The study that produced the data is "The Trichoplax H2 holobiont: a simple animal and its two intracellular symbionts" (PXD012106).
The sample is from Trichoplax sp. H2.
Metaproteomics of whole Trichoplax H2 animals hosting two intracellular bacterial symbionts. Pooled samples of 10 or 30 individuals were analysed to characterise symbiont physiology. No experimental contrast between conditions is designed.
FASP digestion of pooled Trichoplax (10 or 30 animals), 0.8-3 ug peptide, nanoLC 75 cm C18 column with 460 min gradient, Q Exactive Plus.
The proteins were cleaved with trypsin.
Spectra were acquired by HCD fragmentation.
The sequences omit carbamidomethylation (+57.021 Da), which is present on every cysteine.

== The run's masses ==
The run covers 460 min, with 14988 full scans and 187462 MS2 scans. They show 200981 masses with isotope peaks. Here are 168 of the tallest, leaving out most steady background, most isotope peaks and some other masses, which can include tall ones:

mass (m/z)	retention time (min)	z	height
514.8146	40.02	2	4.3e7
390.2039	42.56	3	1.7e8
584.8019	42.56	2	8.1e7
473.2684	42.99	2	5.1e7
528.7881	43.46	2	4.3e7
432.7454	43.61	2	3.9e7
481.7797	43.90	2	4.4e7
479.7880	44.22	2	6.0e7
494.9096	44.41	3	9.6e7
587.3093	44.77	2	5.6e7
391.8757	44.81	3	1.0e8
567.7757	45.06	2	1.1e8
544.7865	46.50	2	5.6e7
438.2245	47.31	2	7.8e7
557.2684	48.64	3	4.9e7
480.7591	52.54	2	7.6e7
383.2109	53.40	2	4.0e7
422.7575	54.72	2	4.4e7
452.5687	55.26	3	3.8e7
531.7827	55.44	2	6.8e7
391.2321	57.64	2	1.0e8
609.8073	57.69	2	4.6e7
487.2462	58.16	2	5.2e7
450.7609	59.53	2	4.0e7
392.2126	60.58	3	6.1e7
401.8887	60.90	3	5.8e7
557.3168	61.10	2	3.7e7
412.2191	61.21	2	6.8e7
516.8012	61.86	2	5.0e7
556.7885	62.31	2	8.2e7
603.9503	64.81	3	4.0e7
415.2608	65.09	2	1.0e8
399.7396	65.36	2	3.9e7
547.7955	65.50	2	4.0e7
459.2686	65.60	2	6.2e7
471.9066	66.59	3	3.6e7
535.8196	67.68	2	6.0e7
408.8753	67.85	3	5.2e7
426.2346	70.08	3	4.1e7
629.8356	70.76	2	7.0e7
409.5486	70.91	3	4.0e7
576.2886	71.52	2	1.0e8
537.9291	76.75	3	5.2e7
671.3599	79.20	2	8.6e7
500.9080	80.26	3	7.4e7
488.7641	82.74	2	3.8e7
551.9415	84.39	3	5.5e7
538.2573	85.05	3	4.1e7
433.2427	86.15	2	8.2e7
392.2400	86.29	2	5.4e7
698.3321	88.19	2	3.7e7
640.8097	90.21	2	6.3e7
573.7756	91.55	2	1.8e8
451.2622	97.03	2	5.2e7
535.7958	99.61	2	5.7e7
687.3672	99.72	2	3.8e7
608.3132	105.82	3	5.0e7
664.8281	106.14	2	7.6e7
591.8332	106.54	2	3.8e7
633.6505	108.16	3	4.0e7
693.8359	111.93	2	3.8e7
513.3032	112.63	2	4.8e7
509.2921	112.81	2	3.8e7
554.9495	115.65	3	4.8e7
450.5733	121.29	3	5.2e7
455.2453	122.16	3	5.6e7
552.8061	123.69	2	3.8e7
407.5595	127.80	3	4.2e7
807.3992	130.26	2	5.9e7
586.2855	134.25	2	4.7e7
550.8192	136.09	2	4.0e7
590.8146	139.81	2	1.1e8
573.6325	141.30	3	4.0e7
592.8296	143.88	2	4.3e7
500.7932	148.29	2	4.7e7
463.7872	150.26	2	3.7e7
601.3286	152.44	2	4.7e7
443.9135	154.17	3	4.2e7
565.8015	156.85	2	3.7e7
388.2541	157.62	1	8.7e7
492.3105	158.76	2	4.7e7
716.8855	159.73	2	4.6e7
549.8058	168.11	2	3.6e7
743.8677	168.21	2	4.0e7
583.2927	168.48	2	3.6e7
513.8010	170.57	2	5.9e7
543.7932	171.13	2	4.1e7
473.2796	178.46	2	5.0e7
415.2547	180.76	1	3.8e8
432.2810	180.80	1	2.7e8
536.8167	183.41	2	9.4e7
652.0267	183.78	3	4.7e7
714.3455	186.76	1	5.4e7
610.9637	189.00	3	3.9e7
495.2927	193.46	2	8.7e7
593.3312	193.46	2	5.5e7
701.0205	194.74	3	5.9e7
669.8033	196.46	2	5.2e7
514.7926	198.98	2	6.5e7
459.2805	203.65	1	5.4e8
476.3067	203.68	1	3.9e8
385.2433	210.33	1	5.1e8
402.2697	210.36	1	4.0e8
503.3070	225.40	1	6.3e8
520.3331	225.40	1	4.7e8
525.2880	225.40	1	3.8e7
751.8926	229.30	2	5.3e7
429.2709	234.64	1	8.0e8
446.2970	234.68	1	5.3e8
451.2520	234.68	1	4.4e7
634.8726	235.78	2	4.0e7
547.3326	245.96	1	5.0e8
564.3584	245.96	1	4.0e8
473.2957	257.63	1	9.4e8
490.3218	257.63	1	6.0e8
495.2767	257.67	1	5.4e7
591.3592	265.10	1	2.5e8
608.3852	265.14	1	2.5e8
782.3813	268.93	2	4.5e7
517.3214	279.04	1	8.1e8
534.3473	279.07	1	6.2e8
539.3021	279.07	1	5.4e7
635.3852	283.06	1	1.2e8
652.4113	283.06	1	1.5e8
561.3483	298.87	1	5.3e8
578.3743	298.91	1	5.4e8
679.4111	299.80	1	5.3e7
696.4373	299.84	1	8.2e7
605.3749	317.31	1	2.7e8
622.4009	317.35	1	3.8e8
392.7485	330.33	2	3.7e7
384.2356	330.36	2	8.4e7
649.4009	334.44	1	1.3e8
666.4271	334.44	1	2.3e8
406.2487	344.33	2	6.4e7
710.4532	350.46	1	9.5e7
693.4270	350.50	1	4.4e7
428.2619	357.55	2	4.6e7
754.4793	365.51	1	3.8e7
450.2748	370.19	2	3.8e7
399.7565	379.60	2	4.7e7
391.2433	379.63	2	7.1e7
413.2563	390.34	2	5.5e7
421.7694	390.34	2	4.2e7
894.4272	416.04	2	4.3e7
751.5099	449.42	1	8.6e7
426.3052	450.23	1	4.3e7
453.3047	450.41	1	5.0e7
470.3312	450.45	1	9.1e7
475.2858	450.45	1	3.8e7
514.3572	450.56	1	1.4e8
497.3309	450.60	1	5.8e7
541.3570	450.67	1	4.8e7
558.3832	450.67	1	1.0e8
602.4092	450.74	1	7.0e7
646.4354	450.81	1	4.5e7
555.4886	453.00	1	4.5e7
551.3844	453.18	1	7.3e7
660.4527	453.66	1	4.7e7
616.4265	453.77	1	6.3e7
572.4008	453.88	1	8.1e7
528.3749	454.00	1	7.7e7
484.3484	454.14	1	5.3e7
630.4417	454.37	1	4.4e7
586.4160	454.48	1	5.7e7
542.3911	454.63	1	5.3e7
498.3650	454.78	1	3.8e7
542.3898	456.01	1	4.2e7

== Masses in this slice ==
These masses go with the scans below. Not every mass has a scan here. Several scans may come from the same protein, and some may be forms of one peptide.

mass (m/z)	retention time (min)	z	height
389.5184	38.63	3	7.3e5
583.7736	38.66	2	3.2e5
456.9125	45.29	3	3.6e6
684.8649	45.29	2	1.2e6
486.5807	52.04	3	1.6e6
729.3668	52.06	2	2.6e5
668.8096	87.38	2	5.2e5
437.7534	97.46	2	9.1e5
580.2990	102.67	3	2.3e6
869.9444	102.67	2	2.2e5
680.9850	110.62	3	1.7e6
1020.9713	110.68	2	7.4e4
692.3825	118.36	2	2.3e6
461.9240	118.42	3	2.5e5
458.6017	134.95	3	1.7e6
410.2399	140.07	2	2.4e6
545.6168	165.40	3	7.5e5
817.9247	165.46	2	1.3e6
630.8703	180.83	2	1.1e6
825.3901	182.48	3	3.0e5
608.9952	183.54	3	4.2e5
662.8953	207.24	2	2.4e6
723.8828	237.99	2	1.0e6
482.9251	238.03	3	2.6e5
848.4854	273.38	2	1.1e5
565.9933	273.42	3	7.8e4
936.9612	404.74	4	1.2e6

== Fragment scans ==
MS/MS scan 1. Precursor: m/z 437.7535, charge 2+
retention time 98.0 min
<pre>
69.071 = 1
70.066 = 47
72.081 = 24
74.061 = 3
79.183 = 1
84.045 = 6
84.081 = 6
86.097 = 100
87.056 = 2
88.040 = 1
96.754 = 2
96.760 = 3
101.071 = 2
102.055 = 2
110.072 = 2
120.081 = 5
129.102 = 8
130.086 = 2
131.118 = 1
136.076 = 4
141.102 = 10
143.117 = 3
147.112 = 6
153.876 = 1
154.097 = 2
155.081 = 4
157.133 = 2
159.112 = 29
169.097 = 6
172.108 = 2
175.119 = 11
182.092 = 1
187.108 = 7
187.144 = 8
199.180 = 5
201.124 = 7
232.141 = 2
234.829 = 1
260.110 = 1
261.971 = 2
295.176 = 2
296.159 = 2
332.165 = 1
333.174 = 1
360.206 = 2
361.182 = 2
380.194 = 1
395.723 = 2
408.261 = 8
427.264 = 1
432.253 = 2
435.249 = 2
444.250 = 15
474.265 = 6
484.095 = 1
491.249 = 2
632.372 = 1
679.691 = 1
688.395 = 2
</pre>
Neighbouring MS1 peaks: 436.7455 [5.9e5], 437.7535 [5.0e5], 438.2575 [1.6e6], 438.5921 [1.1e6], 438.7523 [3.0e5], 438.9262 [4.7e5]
Hits:
1. SVTILEGR 0.98
Source protein: Perlecan-like perl 1 protein (perl 1, A0A0F6QN00, Trichoplax adhaerens)
Annotated peaks:
ion	m/z
y_1	175.12
y_2	232.14
y_3	361.18
y_4	474.27
y_6	688.40
b_2	187.11
b_2-H2O	169.10
a_2	159.11
internal VT	201.12
imm. V	72.08
imm. T	74.06
imm. E-H2O	84.05
imm. L/I	86.10
imm. E	102.06

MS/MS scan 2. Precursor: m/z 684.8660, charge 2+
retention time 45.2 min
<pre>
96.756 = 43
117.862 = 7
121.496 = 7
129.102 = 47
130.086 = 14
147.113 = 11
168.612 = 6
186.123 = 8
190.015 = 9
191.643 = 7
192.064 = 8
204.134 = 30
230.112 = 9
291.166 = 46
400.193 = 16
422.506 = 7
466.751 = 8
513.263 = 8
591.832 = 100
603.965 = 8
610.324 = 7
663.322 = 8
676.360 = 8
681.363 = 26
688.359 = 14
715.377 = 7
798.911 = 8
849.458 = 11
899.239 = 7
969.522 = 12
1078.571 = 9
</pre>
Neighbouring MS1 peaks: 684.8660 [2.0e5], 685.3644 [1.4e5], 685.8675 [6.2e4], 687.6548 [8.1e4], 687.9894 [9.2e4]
Hits:
1. ADGRPLAPATQSGK 0.99
Source protein: Perlecan-like perl 1 protein (perl 1, A0A0F6QN00, Trichoplax adhaerens)
Annotated peaks:
ion	m/z
y_1	147.11
y_2	204.13
y_3	291.17
y_7	688.36
y_10	969.52
y_12++	591.83
b_4	400.19
b_6	610.32
b_7	681.36
b_9	849.46
b_11	1078.57
y_1-H2O	129.10
y_1-NH3	130.09
y_2-H2O	186.12
b_10-H2O++	466.75
precursor-NH3++	676.36
internal TQ	230.11

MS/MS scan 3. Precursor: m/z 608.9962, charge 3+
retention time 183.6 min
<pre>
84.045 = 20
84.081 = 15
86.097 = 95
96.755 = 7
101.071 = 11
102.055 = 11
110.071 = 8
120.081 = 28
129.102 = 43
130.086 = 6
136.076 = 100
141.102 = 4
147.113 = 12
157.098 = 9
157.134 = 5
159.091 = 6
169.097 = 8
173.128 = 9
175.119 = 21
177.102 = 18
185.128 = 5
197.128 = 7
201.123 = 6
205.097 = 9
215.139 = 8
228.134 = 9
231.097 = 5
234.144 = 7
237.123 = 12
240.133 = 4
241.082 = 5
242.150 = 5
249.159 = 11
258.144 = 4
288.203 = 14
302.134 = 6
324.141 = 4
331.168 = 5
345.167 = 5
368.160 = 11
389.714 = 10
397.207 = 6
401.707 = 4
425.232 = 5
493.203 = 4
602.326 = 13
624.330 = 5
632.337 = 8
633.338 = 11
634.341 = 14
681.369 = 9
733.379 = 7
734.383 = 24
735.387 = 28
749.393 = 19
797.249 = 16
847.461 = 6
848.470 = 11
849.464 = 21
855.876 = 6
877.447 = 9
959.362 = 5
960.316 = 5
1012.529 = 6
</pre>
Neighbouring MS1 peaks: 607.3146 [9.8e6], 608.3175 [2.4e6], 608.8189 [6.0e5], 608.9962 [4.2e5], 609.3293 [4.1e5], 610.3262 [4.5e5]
Hits:
1. ADGRPLAPAVQFGQELR 0.99
Source protein: Perlecan-like perl 1 protein (perl 1, A0A0F6QN00, Trichoplax adhaerens)
Annotated peaks:
ion	m/z
y_1	175.12
y_2	288.20
y_5	602.33
y_6	749.39
y_7	877.45
b_7	681.37
b_8++	389.71
b_9	849.46
b_9++	425.23
internal APA	240.13
imm. E-H2O	84.05
imm. L/I	86.10
imm. Q	101.07
imm. E	102.06
imm. F	120.08

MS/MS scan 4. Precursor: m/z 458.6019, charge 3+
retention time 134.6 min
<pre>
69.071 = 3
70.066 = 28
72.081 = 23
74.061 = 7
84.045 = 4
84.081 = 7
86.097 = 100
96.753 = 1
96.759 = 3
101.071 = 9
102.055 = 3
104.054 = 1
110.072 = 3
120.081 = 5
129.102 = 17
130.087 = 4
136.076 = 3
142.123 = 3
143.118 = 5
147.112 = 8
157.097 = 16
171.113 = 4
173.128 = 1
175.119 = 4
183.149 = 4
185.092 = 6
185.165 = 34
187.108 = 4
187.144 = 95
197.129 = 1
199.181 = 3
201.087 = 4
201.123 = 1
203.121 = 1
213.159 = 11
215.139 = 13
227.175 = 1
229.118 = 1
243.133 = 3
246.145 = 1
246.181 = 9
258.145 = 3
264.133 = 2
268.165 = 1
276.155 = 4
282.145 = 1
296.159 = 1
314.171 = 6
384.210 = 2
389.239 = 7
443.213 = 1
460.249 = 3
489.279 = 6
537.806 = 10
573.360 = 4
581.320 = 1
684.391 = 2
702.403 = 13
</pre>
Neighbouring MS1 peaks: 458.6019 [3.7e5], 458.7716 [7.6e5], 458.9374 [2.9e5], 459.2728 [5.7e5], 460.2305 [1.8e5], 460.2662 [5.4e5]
Hits:
1. IVSPPIGHLSTPR 0.99
Source protein: Perlecan-like perl 1 protein (perl 1, A0A0F6QN00, Trichoplax adhaerens)
Annotated peaks:
ion	m/z
y_1	175.12
y_4	460.25
y_7++	384.21
y_9++	489.28
y_10++	537.81
y_11++	581.32
b_2	213.16
a_2	185.17
internal IG-CO	143.12
internal SP-CO	157.10
internal IG	171.11
internal LS-CO	173.13
internal SP	185.09
internal VS	187.11
internal LS	201.12
internal SPP-H2O	264.13
internal PIG	268.17
internal SPP	282.15
imm. P	70.07
imm. V	72.08
imm. T	74.06
imm. L/I	86.10
imm. H	110.07

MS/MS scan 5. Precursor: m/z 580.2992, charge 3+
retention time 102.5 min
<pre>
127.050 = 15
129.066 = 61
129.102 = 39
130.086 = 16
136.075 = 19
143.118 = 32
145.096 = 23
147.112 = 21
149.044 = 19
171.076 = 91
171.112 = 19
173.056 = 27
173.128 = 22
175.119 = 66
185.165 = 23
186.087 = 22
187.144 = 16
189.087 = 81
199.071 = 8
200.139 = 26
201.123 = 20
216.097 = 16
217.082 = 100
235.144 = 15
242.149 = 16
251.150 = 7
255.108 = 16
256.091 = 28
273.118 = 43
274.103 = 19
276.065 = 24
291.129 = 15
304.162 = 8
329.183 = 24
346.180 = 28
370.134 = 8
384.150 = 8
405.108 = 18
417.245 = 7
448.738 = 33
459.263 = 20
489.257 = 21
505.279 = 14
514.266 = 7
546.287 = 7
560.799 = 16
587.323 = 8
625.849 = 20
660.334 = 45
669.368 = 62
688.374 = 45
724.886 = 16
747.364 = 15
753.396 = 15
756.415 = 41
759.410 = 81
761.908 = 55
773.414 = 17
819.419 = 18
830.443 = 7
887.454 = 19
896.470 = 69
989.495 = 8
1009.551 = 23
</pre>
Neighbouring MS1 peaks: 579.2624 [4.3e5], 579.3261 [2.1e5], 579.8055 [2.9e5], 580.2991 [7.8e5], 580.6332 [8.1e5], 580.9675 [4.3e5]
Hits:
1. TDGQSLQLHATQIGNR 0.99
Source protein: Perlecan-like perl 1 protein (perl 1, A0A0F6QN00, Trichoplax adhaerens)
Annotated peaks:
ion	m/z
y_1	175.12
y_3	346.18
y_4	459.26
y_5	587.32
y_6	688.37
y_7	759.41
y_8	896.47
y_8++	448.74
y_9	1009.55
y_9++	505.28
y_11++	625.85
y_12++	669.37
y_14++	761.91
y_15++	819.42
b_2	217.08
b_3	274.10
y_10-NH3++	560.80
y_13-NH3++	724.89
y_14-NH3++	753.40
b_2-H2O	199.07
b_3-H2O	256.09
b_4-H2O	384.15
a_2	189.09
internal IG-CO	143.12
internal IG	171.11
internal DG	173.06
internal SL-CO	173.13
internal GQ	186.09
internal SL	201.12
internal QS	216.10
internal LQ	242.15
internal LH	251.15
internal GQS-H2O	255.11
internal GQS	273.12
internal QSL	329.18

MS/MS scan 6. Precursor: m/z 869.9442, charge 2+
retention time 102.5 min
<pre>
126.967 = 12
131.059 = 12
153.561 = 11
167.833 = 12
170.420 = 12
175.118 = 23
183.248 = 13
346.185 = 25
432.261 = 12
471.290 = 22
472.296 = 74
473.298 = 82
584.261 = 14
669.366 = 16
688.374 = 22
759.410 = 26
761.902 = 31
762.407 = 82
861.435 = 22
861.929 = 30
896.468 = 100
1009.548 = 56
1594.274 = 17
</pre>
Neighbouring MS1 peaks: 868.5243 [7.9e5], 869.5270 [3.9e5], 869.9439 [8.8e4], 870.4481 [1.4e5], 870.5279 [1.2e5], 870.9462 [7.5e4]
Same neutral mass as scan 5, at another charge and at about the same time. Recurring here: scan 5's y_1, y_3, y_6, y_7, y_8, y_9, y_12++ and y_14++.
Hits:
1. TDGQSLQLHATQIGNR 0.99
Source protein: Perlecan-like perl 1 protein (perl 1, A0A0F6QN00, Trichoplax adhaerens)
Annotated peaks:
ion	m/z
y_1	175.12
y_3	346.19
y_6	688.37
y_7	759.41
y_8	896.47
y_9	1009.55
y_12++	669.37
y_14++	761.90
b_6-H2O	584.26
precursor-NH3++	861.44

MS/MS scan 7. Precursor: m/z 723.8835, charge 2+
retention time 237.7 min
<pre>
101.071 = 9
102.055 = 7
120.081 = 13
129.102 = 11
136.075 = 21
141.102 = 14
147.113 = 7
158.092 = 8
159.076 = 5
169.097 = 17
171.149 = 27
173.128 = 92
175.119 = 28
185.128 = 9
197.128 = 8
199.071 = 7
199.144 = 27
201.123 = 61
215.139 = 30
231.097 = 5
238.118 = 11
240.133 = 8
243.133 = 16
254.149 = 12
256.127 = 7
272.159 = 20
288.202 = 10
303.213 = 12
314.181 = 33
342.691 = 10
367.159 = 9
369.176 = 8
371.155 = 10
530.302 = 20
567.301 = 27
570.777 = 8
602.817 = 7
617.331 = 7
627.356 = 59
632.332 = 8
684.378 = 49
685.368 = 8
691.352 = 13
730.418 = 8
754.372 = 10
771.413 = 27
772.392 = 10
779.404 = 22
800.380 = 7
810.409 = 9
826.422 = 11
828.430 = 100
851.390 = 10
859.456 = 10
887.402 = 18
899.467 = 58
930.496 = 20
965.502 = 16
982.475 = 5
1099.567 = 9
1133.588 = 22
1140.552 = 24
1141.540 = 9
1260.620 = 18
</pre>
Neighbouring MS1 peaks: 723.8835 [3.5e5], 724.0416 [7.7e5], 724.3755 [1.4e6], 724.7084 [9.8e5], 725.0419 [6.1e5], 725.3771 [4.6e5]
Hits:
1. EIAPASVFENTLR 0.99
Source protein: Perlecan-like perl 1 protein (perl 1, A0A0F6QN00, Trichoplax adhaerens)
Annotated peaks:
ion	m/z
y_1	175.12
y_2	288.20
y_5	632.33
y_6	779.40
y_8	965.50
y_10	1133.59
y_10++	567.30
y_11++	602.82
b_2	243.13
y_1-NH3	158.09
b_11-H2O	1141.54
a_1	102.06
a_2	215.14
imm. F	120.08
Probably co-isolated: SIASEQGVDLASIAGSGPGGQIR, charge 3, m/z 724.04; its peaks: b_2 201.12, b_3 272.16, y_5 530.30, y_6 627.36, y_7 684.38, y_8 771.41, y_9 828.43, b_9 887.40, y_10 899.47

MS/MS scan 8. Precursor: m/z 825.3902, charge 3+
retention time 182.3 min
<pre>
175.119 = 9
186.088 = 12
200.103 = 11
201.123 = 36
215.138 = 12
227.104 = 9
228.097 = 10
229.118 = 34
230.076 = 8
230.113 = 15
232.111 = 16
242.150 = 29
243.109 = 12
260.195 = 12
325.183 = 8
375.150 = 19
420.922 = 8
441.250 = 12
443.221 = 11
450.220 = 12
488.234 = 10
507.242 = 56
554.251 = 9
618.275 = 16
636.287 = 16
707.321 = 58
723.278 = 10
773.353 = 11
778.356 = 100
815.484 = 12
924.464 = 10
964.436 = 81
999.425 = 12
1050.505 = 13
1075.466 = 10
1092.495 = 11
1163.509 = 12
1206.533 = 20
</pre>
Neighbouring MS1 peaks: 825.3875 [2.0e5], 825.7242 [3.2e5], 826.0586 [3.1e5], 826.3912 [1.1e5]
Hits:
1. IDLQTQNVGNNANQWAAEGSTDK 0.90
Source protein: Uncharacterized protein (TRIADDRAFT_57006, B3RX59, Trichoplax adhaerens)
Annotated peaks:
ion	m/z
y_4	450.22
y_5	507.24
y_6	636.29
y_7	707.32
y_8	778.36
y_9	964.44
y_10	1092.50
y_11	1206.53
b_2	229.12
y_6-H2O	618.28
y_10-NH3	1075.47
a_2	201.12
internal NA	186.09
internal QT	230.11
internal LQ	242.15
internal QN	243.11
internal EGST	375.15

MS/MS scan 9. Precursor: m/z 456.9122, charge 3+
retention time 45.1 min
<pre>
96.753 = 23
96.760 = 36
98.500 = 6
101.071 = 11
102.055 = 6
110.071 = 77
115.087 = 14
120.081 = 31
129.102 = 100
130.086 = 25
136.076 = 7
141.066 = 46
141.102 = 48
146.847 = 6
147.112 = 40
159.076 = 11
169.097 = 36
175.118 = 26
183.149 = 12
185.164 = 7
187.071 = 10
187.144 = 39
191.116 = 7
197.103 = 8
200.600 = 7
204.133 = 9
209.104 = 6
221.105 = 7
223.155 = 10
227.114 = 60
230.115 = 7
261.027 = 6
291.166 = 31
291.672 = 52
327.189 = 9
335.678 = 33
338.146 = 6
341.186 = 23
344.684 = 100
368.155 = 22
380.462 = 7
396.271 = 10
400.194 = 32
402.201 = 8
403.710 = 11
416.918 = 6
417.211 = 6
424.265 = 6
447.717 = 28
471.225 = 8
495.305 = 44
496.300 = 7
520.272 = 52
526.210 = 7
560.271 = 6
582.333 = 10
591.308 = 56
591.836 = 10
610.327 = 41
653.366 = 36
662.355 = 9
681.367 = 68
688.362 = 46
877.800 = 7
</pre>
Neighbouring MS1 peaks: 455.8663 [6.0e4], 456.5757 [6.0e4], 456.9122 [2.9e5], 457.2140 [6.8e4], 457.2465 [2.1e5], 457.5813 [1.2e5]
The same neutral mass as scan 2, at another charge and at about the same time. The peaks in common include that scan's b_4, b_6, b_7, y_1, y_2, y_3, y_7 and y_12++.
Hits:
1. ADGRPLAPATQSGK 0.99
Source protein: Perlecan-like perl 1 protein (perl 1, A0A0F6QN00, Trichoplax adhaerens)
Annotated peaks:
ion	m/z
y_1	147.11
y_2	204.13
y_3	291.17
y_5	520.27
y_6	591.31
y_7	688.36
y_7++	344.68
y_12++	591.84
b_2	187.07
b_4	400.19
b_4++	200.60
b_6	610.33
b_7	681.37
b_7++	341.19
y_1-H2O	129.10
y_1-NH3	130.09
y_4-NH3	402.20
y_7-H2O++	335.68
a_2	159.08
a_6	582.33
a_7	653.37
internal GRPL	424.27
imm. Q	101.07

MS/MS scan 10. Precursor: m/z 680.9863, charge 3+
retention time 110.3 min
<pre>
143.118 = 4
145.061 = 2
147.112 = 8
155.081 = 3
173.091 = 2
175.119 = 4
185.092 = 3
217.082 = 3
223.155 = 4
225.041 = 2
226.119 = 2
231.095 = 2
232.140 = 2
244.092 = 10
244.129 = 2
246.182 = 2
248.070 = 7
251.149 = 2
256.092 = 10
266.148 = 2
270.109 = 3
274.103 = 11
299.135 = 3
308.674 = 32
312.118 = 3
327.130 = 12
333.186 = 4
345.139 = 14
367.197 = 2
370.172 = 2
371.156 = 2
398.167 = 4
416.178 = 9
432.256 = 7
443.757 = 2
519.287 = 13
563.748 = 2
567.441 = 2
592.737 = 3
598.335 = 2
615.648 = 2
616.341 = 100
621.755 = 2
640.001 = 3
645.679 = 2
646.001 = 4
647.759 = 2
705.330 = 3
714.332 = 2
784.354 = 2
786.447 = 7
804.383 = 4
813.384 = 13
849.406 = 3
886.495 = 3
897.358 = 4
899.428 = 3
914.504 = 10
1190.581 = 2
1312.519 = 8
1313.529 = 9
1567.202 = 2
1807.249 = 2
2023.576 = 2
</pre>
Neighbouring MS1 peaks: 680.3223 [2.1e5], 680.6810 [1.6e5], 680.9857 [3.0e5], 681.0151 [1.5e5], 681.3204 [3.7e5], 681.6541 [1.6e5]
Hits:
1. AGDTAPTHTCN(+0.98)GAGIPSVTGR 0.95
Source protein: Perlecan-like perl 1 protein (perl 1, A0A0F6QN00, Trichoplax adhaerens)
Annotated peaks:
ion	m/z
y_1	175.12
y_2	232.14
y_3	333.19
y_4	432.26
y_5	519.29
y_6	616.34
y_6++	308.67
y_8	786.45
y_10	914.50
y_14++	714.33
y_16++	813.38
y_18++	899.43
b_3	244.09
b_4	345.14
b_5	416.18
b_12++	592.74
b_14	1312.52
y_6-H2O	598.34
y_14-H2O++	705.33
y_16-H2O++	804.38
b_4-H2O	327.13
b_5-H2O	398.17
b_14-H2O++	647.76
internal TA-H2O	155.08
internal TA	173.09
internal PS	185.09
internal DT	217.08
internal GDT-H2O	256.09
internal GDT	274.10
b_14 13C	1313.53

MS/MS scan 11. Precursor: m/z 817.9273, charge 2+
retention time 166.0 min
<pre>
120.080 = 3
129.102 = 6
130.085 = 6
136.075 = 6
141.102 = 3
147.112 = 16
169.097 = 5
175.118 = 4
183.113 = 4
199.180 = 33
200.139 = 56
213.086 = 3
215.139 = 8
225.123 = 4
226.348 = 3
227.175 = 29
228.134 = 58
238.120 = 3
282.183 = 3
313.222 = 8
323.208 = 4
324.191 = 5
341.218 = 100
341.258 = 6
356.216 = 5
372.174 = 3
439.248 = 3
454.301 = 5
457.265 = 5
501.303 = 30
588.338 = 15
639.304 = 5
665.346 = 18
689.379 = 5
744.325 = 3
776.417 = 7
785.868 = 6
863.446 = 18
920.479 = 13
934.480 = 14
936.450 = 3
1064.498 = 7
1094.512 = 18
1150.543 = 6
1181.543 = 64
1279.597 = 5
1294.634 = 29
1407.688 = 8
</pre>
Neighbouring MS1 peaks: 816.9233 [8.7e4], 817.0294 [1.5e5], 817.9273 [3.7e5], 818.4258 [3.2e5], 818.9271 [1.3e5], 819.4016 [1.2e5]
Hits:
1. NLLLSCASSTSPASVK 0.99
Source protein: Perlecan-like perl 1 protein (perl 1, A0A0F6QN00, Trichoplax adhaerens)
Annotated peaks:
ion	m/z
y_1	147.11
y_5	501.30
y_6	588.34
y_7	689.38
y_8	776.42
y_9	863.45
y_10	934.48
y_11	1094.51
y_12	1181.54
y_13	1294.63
b_2	228.13
b_3	341.22
b_4	454.30
y_1-H2O	129.10
y_1-NH3	130.09
y_13-NH3++	639.30
b_3-H2O	323.21
b_3-NH3	324.19
a_2	200.14
a_3	313.22
internal PA-CO	141.10
internal PA	169.10
internal LL-CO	199.18
internal LL	227.18

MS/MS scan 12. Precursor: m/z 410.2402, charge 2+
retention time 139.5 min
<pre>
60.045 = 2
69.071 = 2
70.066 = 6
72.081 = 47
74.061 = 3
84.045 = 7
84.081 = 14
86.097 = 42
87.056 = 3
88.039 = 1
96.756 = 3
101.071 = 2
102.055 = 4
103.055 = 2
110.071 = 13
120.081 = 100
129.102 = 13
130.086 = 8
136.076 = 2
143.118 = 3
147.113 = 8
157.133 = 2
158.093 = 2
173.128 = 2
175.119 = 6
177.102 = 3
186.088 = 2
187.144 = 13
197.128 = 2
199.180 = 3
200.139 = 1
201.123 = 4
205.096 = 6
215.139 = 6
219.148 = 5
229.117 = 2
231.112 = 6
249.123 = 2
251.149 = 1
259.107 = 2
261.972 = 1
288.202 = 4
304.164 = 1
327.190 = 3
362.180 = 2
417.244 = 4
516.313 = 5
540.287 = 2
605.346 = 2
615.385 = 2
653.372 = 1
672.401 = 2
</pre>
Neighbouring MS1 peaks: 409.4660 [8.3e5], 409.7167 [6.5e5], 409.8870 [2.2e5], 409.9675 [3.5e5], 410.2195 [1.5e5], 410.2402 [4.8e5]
Hits:
1. FGVVEIR 0.99
Source protein: Perlecan-like perl 1 protein (perl 1, A0A0F6QN00, Trichoplax adhaerens)
Annotated peaks:
ion	m/z
y_1	175.12
y_2	288.20
y_3	417.24
y_4	516.31
y_5	615.39
y_6	672.40
b_2	205.10
b_3	304.16
y_1-NH3	158.09
a_2	177.10
internal VE-CO	201.12
internal VE	229.12
imm. V	72.08
imm. E-H2O	84.05
imm. L/I	86.10
imm. E	102.06
imm. F	120.08

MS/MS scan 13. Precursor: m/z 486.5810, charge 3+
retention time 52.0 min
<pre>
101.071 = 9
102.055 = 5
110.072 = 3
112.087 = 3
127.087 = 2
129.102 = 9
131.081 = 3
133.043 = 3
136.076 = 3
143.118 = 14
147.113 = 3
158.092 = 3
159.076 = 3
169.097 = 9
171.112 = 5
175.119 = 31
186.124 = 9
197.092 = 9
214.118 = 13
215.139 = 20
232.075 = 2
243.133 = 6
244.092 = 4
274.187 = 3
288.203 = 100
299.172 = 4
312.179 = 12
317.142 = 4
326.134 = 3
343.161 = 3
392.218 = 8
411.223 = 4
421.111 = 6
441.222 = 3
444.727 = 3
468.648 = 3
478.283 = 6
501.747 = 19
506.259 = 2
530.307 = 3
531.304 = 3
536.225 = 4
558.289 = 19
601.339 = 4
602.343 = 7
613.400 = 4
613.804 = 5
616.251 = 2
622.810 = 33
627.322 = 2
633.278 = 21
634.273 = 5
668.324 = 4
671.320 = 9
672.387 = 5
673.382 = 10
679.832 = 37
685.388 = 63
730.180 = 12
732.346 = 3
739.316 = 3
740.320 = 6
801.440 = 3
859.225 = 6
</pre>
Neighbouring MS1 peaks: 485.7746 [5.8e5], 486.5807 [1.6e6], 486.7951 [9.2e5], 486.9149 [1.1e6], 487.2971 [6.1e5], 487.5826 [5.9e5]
Hits:
1. VNEINRVPSNCR 0.99
Source protein: Perlecan-like perl 1 protein (perl 1, A0A0F6QN00, Trichoplax adhaerens)
Annotated peaks:
ion	m/z
y_1	175.12
y_4	536.23
y_5	633.28
y_5++	317.14
y_6	732.35
y_7++	444.73
y_8++	501.75
y_9++	558.29
y_10++	622.81
y_11++	679.83
b_2	214.12
b_3	343.16
y_1-NH3	158.09
y_5-NH3	616.25
y_10-H2O++	613.80
y_11-NH3++	671.32
b_2-NH3	197.09
b_3-NH3	326.13
a_2	186.12
imm. E	102.06
imm. R-NH3	112.09
imm. C(cam)	133.04

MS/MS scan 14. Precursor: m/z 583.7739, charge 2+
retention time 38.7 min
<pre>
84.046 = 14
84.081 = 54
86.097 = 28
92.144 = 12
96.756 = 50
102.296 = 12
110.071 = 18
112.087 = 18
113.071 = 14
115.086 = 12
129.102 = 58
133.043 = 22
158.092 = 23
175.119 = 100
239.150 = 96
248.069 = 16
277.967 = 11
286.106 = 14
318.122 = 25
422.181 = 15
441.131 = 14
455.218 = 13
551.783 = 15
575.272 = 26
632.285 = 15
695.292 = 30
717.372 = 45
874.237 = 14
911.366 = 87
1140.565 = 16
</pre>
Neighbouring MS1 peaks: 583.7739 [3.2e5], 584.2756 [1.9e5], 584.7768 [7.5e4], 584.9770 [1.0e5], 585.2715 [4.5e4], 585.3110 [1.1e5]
Hits:
1. VRSECISCR 0.99
Source protein: Perlecan-like perl 1 protein (perl 1, A0A0F6QN00, Trichoplax adhaerens)
Annotated peaks:
ion	m/z
y_1	175.12
y_3	422.18
y_5	695.29
y_7	911.37
b_5	632.29
y_1-NH3	158.09
y_2-NH3	318.12
b_2-NH3	239.15
b_4-NH3	455.22
precursor-NH3++	575.27
internal SC	248.07
imm. E-H2O	84.05
imm. L/I	86.10
imm. R-NH3	112.09
imm. C(cam)	133.04

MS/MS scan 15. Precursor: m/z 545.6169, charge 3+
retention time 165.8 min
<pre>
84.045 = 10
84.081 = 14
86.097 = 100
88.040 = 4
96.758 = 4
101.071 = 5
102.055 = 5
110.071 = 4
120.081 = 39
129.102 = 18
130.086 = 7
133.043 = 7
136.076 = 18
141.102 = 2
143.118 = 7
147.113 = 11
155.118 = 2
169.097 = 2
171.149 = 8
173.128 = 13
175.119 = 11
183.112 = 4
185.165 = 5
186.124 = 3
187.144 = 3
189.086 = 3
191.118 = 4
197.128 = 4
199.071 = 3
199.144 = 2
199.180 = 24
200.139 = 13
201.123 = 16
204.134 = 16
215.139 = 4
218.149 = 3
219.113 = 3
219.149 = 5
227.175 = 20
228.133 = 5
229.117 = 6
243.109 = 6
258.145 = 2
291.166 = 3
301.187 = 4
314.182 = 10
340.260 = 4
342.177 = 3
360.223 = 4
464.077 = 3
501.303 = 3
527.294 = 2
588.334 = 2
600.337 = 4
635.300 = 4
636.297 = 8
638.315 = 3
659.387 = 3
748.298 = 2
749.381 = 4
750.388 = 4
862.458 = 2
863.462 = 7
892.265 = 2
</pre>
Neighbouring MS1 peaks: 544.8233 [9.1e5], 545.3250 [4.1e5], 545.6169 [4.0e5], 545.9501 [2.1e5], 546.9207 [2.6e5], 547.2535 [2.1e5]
Same neutral mass as scan 11, in a different charge state and at about the same time. Shared peaks include scan 11's b_2, y_1, y_5 and y_6.
Hits:
1. NLLLSCASSTSPASVK 0.90
Source protein: Perlecan-like perl 1 protein (perl 1, A0A0F6QN00, Trichoplax adhaerens)
Annotated peaks:
ion	m/z
y_1	147.11
y_5	501.30
y_6	588.33
b_2	228.13
y_1-H2O	129.10
y_1-NH3	130.09
a_2	200.14
internal ASV	258.15
internal LLL	340.26
imm. K-NH3	84.08
imm. L/I	86.10
imm. C(cam)	133.04

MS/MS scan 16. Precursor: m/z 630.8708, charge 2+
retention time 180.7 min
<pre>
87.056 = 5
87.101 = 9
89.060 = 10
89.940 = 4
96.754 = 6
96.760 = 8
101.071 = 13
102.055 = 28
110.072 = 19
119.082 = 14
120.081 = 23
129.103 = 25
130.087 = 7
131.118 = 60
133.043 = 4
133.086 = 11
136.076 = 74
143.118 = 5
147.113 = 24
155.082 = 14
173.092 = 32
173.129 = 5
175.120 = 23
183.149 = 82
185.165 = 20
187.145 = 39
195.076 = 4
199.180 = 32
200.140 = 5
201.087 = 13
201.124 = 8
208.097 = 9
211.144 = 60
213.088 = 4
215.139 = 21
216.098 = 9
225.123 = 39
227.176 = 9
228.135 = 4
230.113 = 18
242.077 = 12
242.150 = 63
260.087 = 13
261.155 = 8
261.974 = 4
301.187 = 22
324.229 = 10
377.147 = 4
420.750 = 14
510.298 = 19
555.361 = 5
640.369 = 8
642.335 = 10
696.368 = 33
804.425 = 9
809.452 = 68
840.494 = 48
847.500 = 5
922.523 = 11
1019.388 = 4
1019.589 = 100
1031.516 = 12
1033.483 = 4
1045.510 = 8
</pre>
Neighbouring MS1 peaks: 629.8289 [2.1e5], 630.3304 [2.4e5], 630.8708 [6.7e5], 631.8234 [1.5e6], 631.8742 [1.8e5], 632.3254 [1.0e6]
Hits:
1. LQPIIGTTVYR 0.99
Source protein: Perlecan-like perl 1 protein (perl 1, A0A0F6QN00, Trichoplax adhaerens)
Annotated peaks:
ion	m/z
y_1	175.12
y_6	696.37
y_7	809.45
y_9	1019.59
y_9++	510.30
b_2	242.15
b_2-NH3	225.12
internal PII	324.23
imm. Q	101.07
imm. Y	136.08

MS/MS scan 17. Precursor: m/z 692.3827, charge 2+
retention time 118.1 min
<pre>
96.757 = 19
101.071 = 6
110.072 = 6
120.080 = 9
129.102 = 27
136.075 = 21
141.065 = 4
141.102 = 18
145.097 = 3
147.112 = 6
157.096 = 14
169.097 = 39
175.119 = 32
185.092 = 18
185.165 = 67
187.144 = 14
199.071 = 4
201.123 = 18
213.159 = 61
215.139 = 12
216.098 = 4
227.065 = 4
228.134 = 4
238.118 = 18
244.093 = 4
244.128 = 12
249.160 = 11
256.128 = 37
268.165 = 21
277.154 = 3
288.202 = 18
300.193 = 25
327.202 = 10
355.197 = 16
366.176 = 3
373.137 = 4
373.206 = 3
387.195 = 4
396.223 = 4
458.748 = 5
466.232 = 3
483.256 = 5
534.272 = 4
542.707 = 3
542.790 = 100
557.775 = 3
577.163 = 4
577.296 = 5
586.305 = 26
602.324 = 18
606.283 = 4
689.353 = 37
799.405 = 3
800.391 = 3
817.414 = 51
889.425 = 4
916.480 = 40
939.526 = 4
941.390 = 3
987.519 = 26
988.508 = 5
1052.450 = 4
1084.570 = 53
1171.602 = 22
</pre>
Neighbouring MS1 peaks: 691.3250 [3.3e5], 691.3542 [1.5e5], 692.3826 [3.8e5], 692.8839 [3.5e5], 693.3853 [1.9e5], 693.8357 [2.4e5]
Hits:
1. VLSPAVQSGQELR 0.99
Source protein: Perlecan-like perl 1 protein (perl 1, A0A0F6QN00, Trichoplax adhaerens)
Annotated peaks:
ion	m/z
y_1	175.12
y_2	288.20
y_5	602.32
y_6	689.35
y_7	817.41
y_8	916.48
y_8++	458.75
y_9	987.52
y_10	1084.57
y_10++	542.79
y_11	1171.60
y_11++	586.31
b_2	213.16
b_3	300.19
y_7-H2O	799.41
y_7-NH3	800.39
y_10-NH3++	534.27
y_11-H2O++	577.30
a_2	185.17
internal PA-CO	141.10
internal SP-CO	157.10
internal PA	169.10
internal SP	185.09
internal LS	201.12
internal QS	216.10
internal VQ	228.13
internal SPA-H2O	238.12
internal SPA	256.13
internal PAV	268.17
internal SPAV	355.20
internal PAVQ	396.22
internal PAVQS	483.26
imm. Q	101.07

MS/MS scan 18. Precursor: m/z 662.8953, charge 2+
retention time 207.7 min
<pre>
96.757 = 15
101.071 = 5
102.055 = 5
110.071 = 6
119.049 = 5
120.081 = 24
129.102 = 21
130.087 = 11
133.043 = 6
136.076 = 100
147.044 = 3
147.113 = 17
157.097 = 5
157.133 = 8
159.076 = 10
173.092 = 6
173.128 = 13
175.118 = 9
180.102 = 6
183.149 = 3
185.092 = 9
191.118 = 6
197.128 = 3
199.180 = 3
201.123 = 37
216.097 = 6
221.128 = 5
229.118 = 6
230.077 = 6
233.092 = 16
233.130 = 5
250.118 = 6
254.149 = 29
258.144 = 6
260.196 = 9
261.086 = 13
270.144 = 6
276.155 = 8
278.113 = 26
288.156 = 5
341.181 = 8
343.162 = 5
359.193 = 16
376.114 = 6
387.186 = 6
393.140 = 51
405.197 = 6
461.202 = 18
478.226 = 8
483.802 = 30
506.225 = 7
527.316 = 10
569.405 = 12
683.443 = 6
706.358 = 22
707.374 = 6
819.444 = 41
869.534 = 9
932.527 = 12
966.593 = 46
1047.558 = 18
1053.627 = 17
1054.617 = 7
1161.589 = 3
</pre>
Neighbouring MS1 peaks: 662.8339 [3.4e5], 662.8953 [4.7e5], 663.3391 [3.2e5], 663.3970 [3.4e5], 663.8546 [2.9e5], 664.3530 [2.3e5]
Hits:
1. ASISPSVNPLVLK 0.99
Source protein: Perlecan-like perl 1 protein (perl 1, A0A0F6QN00, Trichoplax adhaerens)
Annotated peaks:
ion	m/z
y_1	147.11
y_2	260.20
y_5	569.41
y_6	683.44
y_8	869.53
y_9	966.59
y_9++	483.80
y_10	1053.63
y_10++	527.32
b_2	159.08
b_4	359.19
y_1-H2O	129.10
y_1-NH3	130.09
b_3-H2O	254.15
b_4-H2O	341.18
internal SIS-H2O	270.14
internal SIS	288.16
Probably co-isolated: YNDIISTLEEK, charge 2, m/z 662.83; its peaks: y_2 276.16, b_2 278.11, b_3 393.14, y_3 405.20, b_4 506.23, y_6 706.36, y_7 819.44, y_8 932.53, y_9 1047.56, y_10 1161.59

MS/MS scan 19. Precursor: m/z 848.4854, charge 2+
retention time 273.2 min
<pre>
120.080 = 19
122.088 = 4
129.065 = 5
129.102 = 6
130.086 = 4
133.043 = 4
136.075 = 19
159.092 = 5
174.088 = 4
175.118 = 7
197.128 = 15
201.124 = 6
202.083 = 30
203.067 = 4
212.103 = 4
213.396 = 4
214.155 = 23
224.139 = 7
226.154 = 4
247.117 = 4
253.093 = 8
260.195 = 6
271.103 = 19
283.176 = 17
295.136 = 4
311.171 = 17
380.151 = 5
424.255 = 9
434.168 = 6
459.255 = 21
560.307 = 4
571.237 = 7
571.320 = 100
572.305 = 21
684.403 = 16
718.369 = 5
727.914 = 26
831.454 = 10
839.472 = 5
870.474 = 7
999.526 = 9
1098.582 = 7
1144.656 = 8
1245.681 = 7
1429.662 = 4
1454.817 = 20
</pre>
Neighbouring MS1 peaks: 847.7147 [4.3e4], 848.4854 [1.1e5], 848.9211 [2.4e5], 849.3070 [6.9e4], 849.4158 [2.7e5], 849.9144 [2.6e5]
Hits:
1. QLPGGVLSIISATPTNK 0.90
Source protein: Perlecan-like perl 1 protein (perl 1, A0A0F6QN00, Trichoplax adhaerens)
Annotated peaks:
ion	m/z
y_4	459.26
y_5	560.31
y_7	718.37
y_8	831.45
y_11	1144.66
y_15	1454.82
y_15++	727.91
y_1-H2O	129.10
y_1-NH3	130.09
b_2-H2O	224.14
a_2	214.16
precursor-H2O++	839.47
internal PGG	212.10
internal PGGV	311.17
internal PGGVL	424.26

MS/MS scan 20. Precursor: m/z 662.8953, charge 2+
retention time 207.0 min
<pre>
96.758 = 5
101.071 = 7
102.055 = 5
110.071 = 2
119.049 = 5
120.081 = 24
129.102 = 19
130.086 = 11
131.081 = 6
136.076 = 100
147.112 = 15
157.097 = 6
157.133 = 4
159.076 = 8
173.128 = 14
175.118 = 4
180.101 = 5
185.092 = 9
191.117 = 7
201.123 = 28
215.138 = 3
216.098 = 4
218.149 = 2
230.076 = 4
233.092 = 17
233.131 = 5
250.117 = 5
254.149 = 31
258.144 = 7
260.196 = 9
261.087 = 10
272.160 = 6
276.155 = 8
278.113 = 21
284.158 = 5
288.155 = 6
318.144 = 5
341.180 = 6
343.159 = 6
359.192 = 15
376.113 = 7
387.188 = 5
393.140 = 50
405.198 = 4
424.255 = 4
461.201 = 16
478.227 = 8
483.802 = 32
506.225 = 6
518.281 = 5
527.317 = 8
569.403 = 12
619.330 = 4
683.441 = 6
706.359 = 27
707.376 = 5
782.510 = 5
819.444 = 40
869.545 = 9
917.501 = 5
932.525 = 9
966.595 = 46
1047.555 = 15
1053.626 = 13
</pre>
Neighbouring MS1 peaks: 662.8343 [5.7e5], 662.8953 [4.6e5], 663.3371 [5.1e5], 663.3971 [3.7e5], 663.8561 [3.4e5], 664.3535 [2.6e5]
Same precursor as scan 18. Recurring here: scan 18's y_2, y_5, y_6, y_8, y_9, y_9++, y_10 and y_10++.
Hits:
1. ASISPSVNPLVLK 0.99
Source protein: Perlecan-like perl 1 protein (perl 1, A0A0F6QN00, Trichoplax adhaerens)
Annotated peaks:
ion	m/z
y_1	147.11
y_2	260.20
y_5	569.40
y_6	683.44
y_7	782.51
y_8	869.55
y_9	966.60
y_9++	483.80
y_10	1053.63
y_10++	527.32
b_2	159.08
b_3	272.16
b_4	359.19
y_1-H2O	129.10
y_1-NH3	130.09
b_3-H2O	254.15
b_4-H2O	341.18
a_2	131.08
internal PSV	284.16
internal SIS	288.16
internal VNPL	424.26
Probably co-isolated: YNDIISTLEEK, charge 2, m/z 662.83; its peaks: y_2 276.16, b_2 278.11, b_3 393.14, y_3 405.20, b_4 506.23, y_4 518.28, y_5 619.33, y_6 706.36, y_7 819.44, y_8 932.53, y_9 1047.56

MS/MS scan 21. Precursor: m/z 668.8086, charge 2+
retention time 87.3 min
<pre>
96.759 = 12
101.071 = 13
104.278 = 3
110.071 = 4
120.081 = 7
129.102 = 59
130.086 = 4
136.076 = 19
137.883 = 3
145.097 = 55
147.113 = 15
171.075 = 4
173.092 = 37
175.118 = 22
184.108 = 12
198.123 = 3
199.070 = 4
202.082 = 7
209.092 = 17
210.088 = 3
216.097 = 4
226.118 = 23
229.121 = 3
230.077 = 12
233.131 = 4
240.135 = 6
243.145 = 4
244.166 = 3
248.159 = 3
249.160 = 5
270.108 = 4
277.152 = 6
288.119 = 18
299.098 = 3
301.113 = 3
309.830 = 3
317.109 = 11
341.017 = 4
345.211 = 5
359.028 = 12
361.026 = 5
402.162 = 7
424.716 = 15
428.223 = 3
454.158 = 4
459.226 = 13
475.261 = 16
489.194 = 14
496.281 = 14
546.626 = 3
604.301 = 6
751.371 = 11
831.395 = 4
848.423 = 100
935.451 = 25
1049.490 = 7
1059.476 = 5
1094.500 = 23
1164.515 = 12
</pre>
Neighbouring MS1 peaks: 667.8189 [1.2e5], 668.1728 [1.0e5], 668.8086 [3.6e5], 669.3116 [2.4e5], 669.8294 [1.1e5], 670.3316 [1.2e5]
Hits:
1. TADNSPFESNVR 0.99
Source protein: Perlecan-like perl 1 protein (perl 1, A0A0F6QN00, Trichoplax adhaerens)
Annotated peaks:
ion	m/z
y_1	175.12
y_4	475.26
y_5	604.30
y_6	751.37
y_7	848.42
y_7++	424.72
y_8	935.45
y_9	1049.49
y_10	1164.52
b_2	173.09
b_3	288.12
b_4	402.16
b_5	489.19
y_7-NH3	831.40
y_8-H2O++	459.23
b_3-H2O	270.11
a_2	145.10
internal NS	202.08
internal DN	230.08
internal DNS-H2O	299.10
internal ADN	301.11
internal DNS	317.11
imm. F	120.08

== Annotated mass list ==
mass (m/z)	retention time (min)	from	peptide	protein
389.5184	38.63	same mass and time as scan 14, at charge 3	VRSECISCR	perl 1
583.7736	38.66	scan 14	VRSECISCR	perl 1
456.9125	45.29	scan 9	ADGRPLAPATQSGK	perl 1
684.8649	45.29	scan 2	ADGRPLAPATQSGK	perl 1
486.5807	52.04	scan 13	VNEINRVPSNCR	perl 1
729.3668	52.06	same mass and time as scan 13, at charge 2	VNEINRVPSNCR	perl 1
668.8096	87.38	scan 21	TADNSPFESNVR	perl 1
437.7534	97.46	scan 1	SVTILEGR	perl 1
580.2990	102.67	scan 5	TDGQSLQLHATQIGNR	perl 1
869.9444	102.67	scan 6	TDGQSLQLHATQIGNR	perl 1
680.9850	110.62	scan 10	AGDTAPTHTCN(+0.98)GAGIPSVTGR	perl 1
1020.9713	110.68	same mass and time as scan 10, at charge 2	AGDTAPTHTCN(+0.98)GAGIPSVTGR	perl 1
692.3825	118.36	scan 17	VLSPAVQSGQELR	perl 1
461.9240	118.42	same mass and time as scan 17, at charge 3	VLSPAVQSGQELR	perl 1
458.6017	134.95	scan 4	IVSPPIGHLSTPR	perl 1
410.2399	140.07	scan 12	FGVVEIR	perl 1
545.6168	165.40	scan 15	NLLLSCASSTSPASVK	perl 1
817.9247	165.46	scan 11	NLLLSCASSTSPASVK	perl 1
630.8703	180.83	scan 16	LQPIIGTTVYR	perl 1
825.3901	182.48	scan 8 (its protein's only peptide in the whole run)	IDLQTQNVGNNANQWAAEGSTDK	Uncharacterized protein (B3RX59) (rests on one peptide)
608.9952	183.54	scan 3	ADGRPLAPAVQFGQELR	perl 1
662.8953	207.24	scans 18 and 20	ASISPSVNPLVLK	perl 1
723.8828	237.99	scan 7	EIAPASVFENTLR	perl 1
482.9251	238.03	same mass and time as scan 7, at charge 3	EIAPASVFENTLR	perl 1
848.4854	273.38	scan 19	QLPGGVLSIISATPTNK	perl 1
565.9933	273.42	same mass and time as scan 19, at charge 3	QLPGGVLSIISATPTNK	perl 1
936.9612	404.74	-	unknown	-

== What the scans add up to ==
- Scans 1, 2, 3, 4, 5, 6, 7, 9, 10, 11, 12, 13, 14, 15, 16, 17, 18, 19, 20 and 21: 16 peptides of Perlecan-like perl 1 protein (perl 1, A0A0F6QN00, Trichoplax adhaerens). These scans cover residues 1866-1874, 2069-2091, 2131-2137, 3621-3633, 3843-3855, 4112-4128, 4193-4205, 4365-4378, 4450-4461, 4539-4555, 4609-4624, 4775-4782, 4978-4993 and 5206-5239 of its 5292 residues.